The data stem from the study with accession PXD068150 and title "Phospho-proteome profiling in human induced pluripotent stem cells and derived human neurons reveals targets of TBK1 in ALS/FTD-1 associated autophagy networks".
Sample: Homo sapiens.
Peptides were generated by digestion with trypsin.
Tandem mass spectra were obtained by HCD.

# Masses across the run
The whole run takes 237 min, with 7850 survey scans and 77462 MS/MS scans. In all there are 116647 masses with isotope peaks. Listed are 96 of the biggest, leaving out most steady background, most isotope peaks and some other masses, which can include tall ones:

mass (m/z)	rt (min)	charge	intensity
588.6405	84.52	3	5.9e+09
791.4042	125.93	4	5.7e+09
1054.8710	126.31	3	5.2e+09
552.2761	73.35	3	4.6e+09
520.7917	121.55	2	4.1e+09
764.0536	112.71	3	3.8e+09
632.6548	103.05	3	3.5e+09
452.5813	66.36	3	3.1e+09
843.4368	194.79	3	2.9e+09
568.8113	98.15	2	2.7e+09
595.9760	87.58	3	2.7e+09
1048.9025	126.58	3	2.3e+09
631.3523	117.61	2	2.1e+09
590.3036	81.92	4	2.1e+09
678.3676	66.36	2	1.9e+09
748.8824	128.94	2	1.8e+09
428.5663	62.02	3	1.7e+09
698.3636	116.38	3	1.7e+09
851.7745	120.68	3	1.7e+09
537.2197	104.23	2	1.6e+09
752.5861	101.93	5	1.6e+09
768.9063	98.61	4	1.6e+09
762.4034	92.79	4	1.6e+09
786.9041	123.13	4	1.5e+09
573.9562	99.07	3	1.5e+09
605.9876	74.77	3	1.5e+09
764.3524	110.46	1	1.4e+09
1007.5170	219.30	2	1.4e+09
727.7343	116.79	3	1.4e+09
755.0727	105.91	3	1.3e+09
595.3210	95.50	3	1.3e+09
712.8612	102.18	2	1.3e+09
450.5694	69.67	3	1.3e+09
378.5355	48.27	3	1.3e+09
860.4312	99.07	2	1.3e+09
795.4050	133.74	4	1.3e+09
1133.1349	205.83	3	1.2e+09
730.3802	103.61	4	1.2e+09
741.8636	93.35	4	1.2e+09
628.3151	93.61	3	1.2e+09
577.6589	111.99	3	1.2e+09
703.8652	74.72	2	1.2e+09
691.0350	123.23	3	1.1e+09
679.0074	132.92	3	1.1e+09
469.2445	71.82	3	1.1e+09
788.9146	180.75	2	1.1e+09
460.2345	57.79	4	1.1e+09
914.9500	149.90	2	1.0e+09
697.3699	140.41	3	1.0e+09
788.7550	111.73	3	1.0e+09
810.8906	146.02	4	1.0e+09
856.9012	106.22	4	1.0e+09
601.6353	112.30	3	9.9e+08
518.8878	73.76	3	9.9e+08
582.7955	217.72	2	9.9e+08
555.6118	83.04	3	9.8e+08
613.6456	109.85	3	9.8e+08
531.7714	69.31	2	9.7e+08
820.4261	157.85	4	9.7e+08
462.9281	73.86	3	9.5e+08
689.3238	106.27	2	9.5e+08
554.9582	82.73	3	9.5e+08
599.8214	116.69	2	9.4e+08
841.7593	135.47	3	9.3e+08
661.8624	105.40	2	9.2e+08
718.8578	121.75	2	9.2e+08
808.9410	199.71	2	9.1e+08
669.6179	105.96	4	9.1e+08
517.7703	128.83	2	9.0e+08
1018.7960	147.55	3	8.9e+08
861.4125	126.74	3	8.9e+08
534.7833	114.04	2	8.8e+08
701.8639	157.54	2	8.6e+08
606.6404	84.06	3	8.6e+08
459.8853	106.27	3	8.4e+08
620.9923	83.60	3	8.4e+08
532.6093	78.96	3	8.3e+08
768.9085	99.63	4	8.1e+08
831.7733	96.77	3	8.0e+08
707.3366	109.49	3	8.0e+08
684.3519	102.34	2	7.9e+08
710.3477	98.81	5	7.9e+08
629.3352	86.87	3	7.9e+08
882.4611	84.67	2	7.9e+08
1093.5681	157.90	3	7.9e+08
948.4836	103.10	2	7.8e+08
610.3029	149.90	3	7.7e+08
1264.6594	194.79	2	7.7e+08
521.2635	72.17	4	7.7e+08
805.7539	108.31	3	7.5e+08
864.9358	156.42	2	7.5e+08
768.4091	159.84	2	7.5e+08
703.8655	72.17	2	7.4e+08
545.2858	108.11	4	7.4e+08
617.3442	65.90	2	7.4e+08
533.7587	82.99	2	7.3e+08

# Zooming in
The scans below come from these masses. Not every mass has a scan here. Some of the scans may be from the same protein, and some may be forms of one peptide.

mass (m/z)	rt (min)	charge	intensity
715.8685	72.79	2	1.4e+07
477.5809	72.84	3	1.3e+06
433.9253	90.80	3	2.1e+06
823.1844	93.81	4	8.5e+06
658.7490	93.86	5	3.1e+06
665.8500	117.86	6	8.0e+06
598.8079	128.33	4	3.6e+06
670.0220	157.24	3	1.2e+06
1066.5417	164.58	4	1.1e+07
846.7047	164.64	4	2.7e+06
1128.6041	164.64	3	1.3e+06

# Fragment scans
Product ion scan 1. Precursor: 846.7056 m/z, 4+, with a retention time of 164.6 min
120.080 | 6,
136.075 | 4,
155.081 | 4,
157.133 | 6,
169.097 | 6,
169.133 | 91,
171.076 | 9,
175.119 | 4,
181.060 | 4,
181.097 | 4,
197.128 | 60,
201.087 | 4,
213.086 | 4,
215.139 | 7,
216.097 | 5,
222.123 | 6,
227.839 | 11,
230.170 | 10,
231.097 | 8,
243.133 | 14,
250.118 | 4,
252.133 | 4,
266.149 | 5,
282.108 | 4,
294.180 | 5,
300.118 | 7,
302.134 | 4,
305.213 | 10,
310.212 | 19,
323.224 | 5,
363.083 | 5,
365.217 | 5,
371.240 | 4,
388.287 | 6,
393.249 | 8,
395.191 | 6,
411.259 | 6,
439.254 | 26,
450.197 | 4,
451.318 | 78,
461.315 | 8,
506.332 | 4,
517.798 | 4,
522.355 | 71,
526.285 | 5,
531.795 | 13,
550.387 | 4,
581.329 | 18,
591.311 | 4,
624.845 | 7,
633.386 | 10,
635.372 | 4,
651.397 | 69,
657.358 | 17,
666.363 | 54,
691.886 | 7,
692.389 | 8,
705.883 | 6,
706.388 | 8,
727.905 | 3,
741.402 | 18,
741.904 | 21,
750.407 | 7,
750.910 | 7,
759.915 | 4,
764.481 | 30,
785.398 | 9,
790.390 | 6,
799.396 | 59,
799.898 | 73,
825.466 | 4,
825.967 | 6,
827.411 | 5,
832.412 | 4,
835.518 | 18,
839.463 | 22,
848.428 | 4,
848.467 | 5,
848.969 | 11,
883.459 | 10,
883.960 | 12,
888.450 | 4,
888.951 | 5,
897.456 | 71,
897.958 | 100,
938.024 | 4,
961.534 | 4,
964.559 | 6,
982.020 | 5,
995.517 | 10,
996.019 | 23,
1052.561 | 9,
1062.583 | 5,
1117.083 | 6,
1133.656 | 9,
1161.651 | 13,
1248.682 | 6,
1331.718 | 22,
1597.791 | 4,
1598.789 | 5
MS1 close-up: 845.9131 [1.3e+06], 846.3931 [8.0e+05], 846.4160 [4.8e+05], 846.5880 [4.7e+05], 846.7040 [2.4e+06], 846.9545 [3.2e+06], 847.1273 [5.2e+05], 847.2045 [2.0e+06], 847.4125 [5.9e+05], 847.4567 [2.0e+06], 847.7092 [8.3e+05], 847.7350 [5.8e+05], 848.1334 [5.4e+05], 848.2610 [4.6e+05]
Peak labels:
169.097 internal PA
169.133 internal PV-CO
197.128 internal PV
201.087 internal EA
213.086 internal TE-H2O
215.139 internal IE-CO
216.097 internal SQ
231.097 internal TE
243.133 internal IE
266.149 internal PAP
294.180 internal PVP
302.134 internal TEA
305.213 cleaved tag
310.212 internal PVI
365.217 b4-NH3^2
393.249 internal PVPV
439.254 internal PVIE
451.318 y1
461.315 b1
506.332 internal PVPVI
522.355 y2
526.285 internal PVIES
531.795 b7^2
581.329 b8^2
624.845 b9^2
633.386 y3-H2O
635.372 internal PVPVIE
651.397 y3
666.363 b10-H3PO4^2
750.407 b12-H3PO4^2
750.910 b12-H3PO4^2 iso1
764.481 y4
790.390 b12-H2O^2
799.396 b12^2
799.898 b12^2 iso1
835.518 y5
848.467 b14-H3PO4^2
848.969 b14-H3PO4^2 iso1
888.450 b14-H2O^2
888.951 b14-NH3^2
897.456 b14^2
897.958 b14^2 iso1
961.534 b6
964.559 y6
995.517 b16^2
996.019 b16^2 iso1
1062.583 b7
1133.656 a8
1161.651 b8
1248.682 b9
1331.718 b10-H3PO4
1597.791 b12
1598.789 b12 iso1
Best match: [TMTpro]-RPSTSQTVST[Phospho]PAPVPVIESTEAIEAK[TMTpro]
Est. probability: 0.99

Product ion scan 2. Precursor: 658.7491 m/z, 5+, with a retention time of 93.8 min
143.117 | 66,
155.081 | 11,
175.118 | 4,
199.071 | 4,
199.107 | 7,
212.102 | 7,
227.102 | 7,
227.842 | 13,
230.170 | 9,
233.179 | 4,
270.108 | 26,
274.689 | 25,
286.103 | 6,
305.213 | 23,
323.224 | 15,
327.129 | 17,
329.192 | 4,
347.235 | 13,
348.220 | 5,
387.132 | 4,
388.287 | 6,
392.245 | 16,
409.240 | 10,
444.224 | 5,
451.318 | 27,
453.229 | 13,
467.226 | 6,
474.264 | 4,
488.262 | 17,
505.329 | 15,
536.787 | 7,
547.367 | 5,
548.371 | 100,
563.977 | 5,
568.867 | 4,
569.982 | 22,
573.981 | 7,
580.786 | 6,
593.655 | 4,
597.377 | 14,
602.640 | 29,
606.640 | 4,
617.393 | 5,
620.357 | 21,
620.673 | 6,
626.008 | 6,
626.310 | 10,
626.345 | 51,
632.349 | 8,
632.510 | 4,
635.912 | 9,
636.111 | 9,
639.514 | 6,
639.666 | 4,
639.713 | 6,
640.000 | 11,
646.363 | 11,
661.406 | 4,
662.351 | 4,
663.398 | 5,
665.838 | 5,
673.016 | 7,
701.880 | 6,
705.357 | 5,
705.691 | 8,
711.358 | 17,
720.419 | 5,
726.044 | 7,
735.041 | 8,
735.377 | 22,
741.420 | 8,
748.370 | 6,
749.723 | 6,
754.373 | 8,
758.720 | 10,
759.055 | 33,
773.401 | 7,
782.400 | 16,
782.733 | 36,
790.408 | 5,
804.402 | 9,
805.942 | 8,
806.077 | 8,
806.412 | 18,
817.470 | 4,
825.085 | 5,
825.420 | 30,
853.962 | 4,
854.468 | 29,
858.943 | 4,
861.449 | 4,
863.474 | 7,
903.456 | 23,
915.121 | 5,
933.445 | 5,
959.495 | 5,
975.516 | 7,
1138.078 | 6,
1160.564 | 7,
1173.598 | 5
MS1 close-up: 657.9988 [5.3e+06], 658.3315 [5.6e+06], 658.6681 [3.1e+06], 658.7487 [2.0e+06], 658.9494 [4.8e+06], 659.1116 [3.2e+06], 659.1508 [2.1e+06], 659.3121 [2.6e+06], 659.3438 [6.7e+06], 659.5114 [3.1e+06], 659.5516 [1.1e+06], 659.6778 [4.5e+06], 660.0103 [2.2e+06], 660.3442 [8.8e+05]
Peak labels:
212.102 internal GPG
270.108 internal PGD
274.689 y2^2
305.213 cleaved tag
327.129 internal GPGD
409.240 y5^2
451.318 y1
488.262 b5^2
536.787 b6^2
548.371 y2
639.666 b14^3
662.351 b9^2
663.398 y3
711.358 b16^3
720.419 y4
735.041 b17^3
758.720 b18^3
782.400 b19^3
782.733 b19^3 iso1
806.077 b20^3
806.412 b20^3 iso1
817.470 y5
825.085 b21^3
975.516 b5
Best match: [TMTpro]-QRQEEPPPGPQRPDQSAAAAGPGDPK[TMTpro]
Est. probability: 0.99

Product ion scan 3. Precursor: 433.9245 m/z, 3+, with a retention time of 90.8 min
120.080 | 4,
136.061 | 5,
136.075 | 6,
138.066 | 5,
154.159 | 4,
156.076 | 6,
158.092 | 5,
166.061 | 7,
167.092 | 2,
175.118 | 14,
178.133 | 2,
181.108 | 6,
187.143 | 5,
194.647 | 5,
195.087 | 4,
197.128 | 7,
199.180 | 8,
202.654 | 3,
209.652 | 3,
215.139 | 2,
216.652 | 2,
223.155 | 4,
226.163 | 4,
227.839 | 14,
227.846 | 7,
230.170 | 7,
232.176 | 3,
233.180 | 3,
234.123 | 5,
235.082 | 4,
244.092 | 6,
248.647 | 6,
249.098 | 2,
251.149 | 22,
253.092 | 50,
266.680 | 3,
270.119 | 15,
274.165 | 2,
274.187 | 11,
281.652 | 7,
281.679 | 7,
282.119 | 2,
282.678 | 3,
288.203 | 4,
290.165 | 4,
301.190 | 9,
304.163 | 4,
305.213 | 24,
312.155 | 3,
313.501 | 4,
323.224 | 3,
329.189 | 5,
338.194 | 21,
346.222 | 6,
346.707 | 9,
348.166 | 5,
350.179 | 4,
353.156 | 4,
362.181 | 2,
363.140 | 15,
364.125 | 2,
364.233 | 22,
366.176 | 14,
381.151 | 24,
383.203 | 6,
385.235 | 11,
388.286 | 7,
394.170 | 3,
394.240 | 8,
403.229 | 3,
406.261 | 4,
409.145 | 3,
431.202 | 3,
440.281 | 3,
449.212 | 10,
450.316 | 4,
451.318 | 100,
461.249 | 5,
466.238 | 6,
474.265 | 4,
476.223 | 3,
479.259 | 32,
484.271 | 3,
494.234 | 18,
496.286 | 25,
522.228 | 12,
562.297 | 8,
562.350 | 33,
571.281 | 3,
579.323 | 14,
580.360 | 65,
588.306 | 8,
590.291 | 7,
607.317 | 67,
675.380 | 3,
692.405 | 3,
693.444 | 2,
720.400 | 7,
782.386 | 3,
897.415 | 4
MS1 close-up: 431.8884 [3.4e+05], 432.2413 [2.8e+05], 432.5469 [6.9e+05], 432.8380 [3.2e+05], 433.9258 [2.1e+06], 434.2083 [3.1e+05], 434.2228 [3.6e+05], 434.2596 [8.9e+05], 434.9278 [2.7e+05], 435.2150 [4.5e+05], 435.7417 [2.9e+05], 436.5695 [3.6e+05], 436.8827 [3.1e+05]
Peak labels:
199.180 a2
226.163 y1^2
281.679 y2-H2O^2
304.163 b5^2
305.213 cleaved tag
346.222 b3-H2O
364.233 b3
366.176 internal LHD
381.151 internal HDQ
451.318 y1
461.249 b4-H2O
479.259 b4
494.234 internal LHDQ
562.350 y2-H2O
579.323 a5
580.360 y2
590.291 b5-NH3
607.317 b5
692.405 a6
693.444 y3
720.400 b6
Best match: LLHDQIEK[TMTpro]
Est. probability: 0.90

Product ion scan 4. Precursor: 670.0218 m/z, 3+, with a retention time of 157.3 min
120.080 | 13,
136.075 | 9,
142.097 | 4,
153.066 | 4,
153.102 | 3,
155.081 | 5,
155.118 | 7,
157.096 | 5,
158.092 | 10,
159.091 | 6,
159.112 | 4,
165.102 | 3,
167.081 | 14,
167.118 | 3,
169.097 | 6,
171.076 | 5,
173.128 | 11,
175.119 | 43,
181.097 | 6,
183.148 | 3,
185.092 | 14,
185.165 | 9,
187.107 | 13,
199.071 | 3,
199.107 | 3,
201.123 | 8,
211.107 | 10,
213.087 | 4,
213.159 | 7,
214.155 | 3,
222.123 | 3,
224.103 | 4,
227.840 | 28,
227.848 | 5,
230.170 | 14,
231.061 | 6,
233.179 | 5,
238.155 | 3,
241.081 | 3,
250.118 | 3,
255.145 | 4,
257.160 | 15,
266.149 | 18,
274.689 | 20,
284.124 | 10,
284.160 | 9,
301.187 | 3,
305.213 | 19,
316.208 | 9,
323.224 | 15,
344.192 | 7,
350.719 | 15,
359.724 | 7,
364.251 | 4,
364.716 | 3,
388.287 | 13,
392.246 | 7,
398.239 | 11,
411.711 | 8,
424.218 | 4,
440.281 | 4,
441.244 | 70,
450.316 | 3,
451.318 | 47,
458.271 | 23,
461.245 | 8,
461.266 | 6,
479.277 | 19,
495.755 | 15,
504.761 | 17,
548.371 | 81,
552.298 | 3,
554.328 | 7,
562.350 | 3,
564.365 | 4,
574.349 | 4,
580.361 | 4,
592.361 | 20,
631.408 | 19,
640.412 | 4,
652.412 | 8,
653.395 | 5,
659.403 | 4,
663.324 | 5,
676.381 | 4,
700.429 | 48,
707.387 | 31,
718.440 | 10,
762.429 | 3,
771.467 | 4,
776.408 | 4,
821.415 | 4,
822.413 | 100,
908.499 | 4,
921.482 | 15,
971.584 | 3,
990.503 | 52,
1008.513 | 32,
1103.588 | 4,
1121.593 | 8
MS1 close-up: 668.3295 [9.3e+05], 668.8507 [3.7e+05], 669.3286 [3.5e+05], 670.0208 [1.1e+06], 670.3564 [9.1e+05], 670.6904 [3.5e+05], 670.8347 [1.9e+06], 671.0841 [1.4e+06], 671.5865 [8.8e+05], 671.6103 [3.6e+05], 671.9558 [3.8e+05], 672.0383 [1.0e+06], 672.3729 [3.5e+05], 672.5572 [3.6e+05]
Peak labels:
159.112 internal VS-CO
169.097 internal VS-H2O
173.128 internal SL-CO
187.107 internal VS
201.123 internal SL
231.061 internal DD
274.689 y2^2
305.213 cleaved tag
316.208 y3-H3PO4^2
359.724 y4-H3PO4^2
364.251 a1
392.246 b1
451.318 y1
461.266 b2-H2O
479.277 b2
548.371 y2
564.365 a3
574.349 b3-H2O
592.361 b3
631.408 y3-H3PO4
707.387 b4
718.440 y4-H3PO4
822.413 b5
921.482 b6
990.503 b7-H2O
1008.513 b7
1103.588 b8-H2O
1121.593 b8
Best match: [TMTpro]-SSLDDVSLAST[Phospho]PK[TMTpro]
Est. probability: 0.95

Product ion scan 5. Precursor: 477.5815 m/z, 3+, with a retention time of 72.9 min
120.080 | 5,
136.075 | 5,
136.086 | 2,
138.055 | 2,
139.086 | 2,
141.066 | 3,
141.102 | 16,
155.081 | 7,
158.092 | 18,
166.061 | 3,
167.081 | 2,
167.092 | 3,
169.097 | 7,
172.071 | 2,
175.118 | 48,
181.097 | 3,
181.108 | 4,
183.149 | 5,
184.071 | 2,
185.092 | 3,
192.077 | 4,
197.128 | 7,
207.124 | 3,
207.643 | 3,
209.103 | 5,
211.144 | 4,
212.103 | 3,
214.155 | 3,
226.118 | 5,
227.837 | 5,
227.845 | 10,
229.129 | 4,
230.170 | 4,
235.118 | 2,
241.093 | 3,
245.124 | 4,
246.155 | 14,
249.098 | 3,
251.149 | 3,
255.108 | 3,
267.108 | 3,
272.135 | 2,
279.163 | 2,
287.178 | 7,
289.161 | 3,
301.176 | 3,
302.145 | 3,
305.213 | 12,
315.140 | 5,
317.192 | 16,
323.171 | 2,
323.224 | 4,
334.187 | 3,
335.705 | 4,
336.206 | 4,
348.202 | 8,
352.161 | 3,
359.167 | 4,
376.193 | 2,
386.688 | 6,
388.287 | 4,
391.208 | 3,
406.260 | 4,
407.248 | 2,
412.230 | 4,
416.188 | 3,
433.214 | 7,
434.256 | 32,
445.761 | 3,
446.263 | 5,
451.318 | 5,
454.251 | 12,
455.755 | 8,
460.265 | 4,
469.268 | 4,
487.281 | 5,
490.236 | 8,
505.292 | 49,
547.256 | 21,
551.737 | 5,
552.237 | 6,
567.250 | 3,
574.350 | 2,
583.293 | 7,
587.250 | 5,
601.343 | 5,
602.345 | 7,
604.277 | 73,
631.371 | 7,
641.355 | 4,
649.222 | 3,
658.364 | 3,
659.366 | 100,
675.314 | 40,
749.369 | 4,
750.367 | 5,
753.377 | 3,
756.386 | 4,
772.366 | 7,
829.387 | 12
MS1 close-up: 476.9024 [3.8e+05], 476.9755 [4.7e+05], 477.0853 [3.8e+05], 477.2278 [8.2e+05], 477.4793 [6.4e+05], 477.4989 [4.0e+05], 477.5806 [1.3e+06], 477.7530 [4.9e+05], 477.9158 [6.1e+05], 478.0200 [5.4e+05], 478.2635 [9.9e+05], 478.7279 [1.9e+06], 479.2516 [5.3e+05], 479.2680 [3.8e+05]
Peak labels:
141.102 internal AP-CO
155.081 internal PG
158.092 y1-NH3
169.097 internal AP
172.071 internal GGG
175.118 y1
226.118 internal APG
245.124 y2-NH3
302.145 y3-NH3
305.213 cleaved tag
323.171 internal APGP
359.167 y4-NH3
376.193 y4
386.688 y10^2
406.260 a1
416.188 y5-NH3
433.214 y5
434.256 b1
487.281 b2-H2O
490.236 y6
505.292 b2
547.256 y7
574.350 a3
587.250 y8-NH3
602.345 b3
604.277 y8
631.371 a4
641.355 b4-H2O
659.366 b4
675.314 y9
772.366 y10
829.387 y11
Best match: [TMTpro]-EAPGPAGGGGGGSR
Est. probability: 0.99

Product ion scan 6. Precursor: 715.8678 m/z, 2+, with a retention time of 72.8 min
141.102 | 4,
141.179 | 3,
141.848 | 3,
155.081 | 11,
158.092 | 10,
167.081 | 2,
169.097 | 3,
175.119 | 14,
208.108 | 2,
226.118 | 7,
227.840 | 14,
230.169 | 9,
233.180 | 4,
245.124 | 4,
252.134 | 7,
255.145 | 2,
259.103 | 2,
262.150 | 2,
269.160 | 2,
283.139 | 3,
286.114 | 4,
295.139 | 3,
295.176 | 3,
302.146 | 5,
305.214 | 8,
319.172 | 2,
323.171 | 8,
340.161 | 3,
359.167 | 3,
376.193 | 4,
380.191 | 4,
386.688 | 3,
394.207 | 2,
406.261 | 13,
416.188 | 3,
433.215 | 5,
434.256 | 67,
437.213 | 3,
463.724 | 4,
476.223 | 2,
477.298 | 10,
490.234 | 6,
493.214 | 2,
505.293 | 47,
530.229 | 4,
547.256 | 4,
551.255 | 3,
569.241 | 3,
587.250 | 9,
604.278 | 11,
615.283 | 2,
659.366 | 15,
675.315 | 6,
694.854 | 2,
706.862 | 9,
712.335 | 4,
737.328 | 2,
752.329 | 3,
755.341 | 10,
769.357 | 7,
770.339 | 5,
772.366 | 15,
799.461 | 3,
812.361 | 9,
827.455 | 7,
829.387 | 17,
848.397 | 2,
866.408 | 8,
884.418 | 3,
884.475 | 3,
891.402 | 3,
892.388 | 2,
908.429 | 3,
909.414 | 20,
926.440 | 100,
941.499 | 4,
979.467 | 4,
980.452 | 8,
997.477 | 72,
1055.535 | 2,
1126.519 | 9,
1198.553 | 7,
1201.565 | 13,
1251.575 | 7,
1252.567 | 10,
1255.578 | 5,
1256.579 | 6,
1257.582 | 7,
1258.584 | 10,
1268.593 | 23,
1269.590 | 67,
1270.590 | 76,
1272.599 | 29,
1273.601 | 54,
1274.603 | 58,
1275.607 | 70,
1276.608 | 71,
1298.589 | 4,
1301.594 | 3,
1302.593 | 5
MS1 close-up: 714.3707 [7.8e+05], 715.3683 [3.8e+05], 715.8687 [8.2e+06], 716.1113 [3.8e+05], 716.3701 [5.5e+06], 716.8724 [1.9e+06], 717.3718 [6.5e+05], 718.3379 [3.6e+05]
The same neutral mass as scan 5, at another charge and at about the same time. The peaks in common include scan 5's y5, y6, y7, y8, y9, y10, y10^2 and y11.
Peak labels:
141.102 internal AP-CO
155.081 internal PG
158.092 y1-NH3
169.097 internal AP
175.119 y1
226.118 internal APG
245.124 y2-NH3
252.134 internal PGP
259.103 internal GGGS
262.150 y2
283.139 internal GPAG
302.146 y3-NH3
305.214 cleaved tag
319.172 y3
323.171 internal APGP
340.161 internal PAGGG
359.167 y4-NH3
376.193 y4
380.191 internal PGPAG
386.688 y10^2
406.261 a1
416.188 y5-NH3
433.215 y5
434.256 b1
437.213 internal PGPAGG
463.724 y12^2
477.298 a2
490.234 y6
505.293 b2
530.229 y7-NH3
547.256 y7
587.250 y8-NH3
604.278 y8
659.366 b4
675.315 y9
706.862 p-H2O^2
755.341 y10-NH3
772.366 y10
799.461 a6
812.361 y11-NH3
827.455 b6
829.387 y11
884.475 b7
908.429 y12-H2O
909.414 y12-NH3
926.440 y12
941.499 b8
979.467 y13-H2O
980.452 y13-NH3
997.477 y13
1055.535 b10
Best match: [TMTpro]-EAPGPAGGGGGGSR
Est. probability: 0.99

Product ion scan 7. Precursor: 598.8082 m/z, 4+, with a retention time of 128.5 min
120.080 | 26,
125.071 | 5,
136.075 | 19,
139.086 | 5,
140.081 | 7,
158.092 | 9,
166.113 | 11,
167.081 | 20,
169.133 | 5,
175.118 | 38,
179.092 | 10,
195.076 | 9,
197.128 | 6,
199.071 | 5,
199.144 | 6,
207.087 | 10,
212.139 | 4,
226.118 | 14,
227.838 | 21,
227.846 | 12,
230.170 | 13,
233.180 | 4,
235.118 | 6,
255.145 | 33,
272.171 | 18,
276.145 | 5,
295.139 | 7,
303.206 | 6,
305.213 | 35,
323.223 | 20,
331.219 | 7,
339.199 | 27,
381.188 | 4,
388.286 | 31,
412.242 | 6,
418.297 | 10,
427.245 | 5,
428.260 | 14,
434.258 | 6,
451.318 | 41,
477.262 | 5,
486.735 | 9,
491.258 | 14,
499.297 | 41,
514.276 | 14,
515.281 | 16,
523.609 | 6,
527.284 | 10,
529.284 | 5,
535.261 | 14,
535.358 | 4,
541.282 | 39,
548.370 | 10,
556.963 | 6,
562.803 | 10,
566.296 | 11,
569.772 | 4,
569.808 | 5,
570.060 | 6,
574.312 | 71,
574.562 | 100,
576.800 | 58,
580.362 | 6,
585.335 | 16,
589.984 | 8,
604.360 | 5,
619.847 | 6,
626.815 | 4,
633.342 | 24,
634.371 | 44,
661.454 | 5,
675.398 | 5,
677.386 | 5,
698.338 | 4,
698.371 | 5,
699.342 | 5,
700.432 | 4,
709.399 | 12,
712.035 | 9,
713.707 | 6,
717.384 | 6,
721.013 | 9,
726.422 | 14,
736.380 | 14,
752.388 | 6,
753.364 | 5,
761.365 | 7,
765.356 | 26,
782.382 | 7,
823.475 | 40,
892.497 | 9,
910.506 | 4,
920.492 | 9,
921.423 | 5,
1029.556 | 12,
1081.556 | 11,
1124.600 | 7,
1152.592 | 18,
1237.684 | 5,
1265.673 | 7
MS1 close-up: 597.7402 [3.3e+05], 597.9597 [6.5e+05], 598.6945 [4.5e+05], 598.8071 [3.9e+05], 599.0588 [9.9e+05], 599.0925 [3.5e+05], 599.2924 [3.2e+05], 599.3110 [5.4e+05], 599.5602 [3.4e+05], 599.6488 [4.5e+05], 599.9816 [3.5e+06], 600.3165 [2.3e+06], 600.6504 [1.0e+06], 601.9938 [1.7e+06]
Peak labels:
120.080 imm. F
158.092 y1-NH3
169.133 internal VP-CO
175.118 y1
197.128 internal VP
226.118 internal PQ
255.145 y2-NH3
272.171 y2
305.213 cleaved tag
339.199 b3^2
412.242 y8^2
428.260 y4
486.735 y9-H2O^2
499.297 y5
515.281 y10-H3PO4^2
541.282 b7^2
574.312 p-H3PO4^4
574.562 p-H3PO4^4 iso1
576.800 b8^2
633.342 b9^2
677.386 b3
709.399 y7-NH3
717.384 b4-NH3
726.422 y7
736.380 b11-H3PO4^2
823.475 y8
892.497 y9-H3PO4
1029.556 y10-H3PO4
1081.556 b7
1124.600 a8
1152.592 b8
1237.684 a9
1265.673 b9
Best match: [TMTpro]-RTDGFAEAIHS[Phospho]PQVAGVPR
Est. probability: 0.99

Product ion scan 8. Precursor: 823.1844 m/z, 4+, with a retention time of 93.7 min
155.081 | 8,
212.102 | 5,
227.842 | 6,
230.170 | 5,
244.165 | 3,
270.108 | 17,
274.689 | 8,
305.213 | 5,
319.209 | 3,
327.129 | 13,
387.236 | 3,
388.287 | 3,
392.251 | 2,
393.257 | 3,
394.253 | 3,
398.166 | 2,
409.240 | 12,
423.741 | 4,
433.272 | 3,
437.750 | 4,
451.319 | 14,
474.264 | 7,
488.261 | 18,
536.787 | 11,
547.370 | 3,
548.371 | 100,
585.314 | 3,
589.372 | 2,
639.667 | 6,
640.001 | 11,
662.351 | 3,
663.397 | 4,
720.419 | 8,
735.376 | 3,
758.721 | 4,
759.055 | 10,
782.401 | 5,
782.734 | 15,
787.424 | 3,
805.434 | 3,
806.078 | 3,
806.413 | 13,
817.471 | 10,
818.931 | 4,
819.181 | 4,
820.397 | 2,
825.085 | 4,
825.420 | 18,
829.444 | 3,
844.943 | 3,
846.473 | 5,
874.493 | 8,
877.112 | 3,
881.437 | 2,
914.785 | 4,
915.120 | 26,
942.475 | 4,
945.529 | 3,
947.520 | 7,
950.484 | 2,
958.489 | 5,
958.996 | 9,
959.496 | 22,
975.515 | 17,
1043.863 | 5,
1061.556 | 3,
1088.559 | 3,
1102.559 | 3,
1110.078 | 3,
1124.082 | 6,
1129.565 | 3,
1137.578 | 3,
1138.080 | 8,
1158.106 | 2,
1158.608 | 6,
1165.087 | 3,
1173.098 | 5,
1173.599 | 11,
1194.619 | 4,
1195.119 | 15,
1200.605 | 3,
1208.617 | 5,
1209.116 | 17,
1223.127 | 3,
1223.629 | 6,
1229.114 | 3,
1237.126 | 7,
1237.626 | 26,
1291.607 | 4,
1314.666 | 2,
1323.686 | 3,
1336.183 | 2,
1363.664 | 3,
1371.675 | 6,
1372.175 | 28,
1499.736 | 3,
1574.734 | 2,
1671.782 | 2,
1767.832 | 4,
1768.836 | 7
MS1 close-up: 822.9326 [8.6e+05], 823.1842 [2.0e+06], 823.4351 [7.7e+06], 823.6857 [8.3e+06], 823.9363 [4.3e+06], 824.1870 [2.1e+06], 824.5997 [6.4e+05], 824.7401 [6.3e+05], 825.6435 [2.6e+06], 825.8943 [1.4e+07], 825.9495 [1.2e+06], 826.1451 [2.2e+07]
The same neutral mass as scan 2, in a different charge state and at about the same time. The peaks in common include scan 2's b21^3, y1, y2, y2^2, y3, y4, y5 and y5^2.
Peak labels:
155.081 internal PG
212.102 internal GPG
270.108 internal PGD
274.689 y2^2
305.213 cleaved tag
327.129 internal GPGD
409.240 y5^2
423.741 b4^2
433.272 b1
437.750 y6^2
451.319 y1
488.261 b5^2
536.787 b6^2
548.371 y2
585.314 b7^2
589.372 b2
639.667 b14^3
640.001 b14^3 iso1
662.351 b9^2
663.397 y3
720.419 y4
758.721 b18^3
759.055 b18^3 iso1
782.401 b19^3
806.078 b20^3
817.471 y5
818.931 p-NH3^4
819.181 p-NH3^4 iso1
825.085 b21^3
829.444 b4-NH3
846.473 b4
874.493 y6
914.785 b24^3
945.529 y7
947.520 a5
950.484 b14-NH3^2
958.489 b5-NH3
958.996 b14^2
975.515 b5
1137.578 b18^2
1138.080 b18^2 iso1
1158.106 y21^2
1158.608 y21^2 iso1
1173.098 b19^2
1173.599 b19^2 iso1
1208.617 b20^2
1237.126 b21^2
1323.686 b9
1371.675 b24^2
Best match: [TMTpro]-QRQEEPPPGPQRPDQSAAAAGPGDPK[TMTpro]
Est. probability: 0.99

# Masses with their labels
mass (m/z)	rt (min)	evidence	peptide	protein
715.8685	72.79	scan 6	[TMTpro]-EAPGPAGGGGGGSR	TRIR
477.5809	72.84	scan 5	[TMTpro]-EAPGPAGGGGGGSR	TRIR
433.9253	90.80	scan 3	LLHDQIEK[TMTpro]	TPR
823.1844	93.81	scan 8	[TMTpro]-QRQEEPPPGPQRPDQSAAAAGPGDPK[TMTpro]	TRIR
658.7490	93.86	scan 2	[TMTpro]-QRQEEPPPGPQRPDQSAAAAGPGDPK[TMTpro]	TRIR
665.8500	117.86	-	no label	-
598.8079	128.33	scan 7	[TMTpro]-RTDGFAEAIHS[Phospho]PQVAGVPR	TPR
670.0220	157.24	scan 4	[TMTpro]-SSLDDVSLAST[Phospho]PK[TMTpro]	TPR
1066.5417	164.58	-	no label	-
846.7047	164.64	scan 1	[TMTpro]-RPSTSQTVST[Phospho]PAPVPVIESTEAIEAK[TMTpro]	TPR
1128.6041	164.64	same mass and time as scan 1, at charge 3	[TMTpro]-RPSTSQTVST[Phospho]PAPVPVIESTEAIEAK[TMTpro]	TPR

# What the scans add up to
- Scans 1, 3, 4 and 7: 4 peptides of Nucleoprotein TPR (TPR, P12270). These scans cover residues 631-669, 1158-1165 and 2145-2163 of its 2363 residues.
- Scans 2, 5, 6 and 8: 2 peptides of Telomerase RNA component interacting RNase (TRIR, Q9BQ61). These scans cover residues 14-27 and 79-104 of its 176 residues.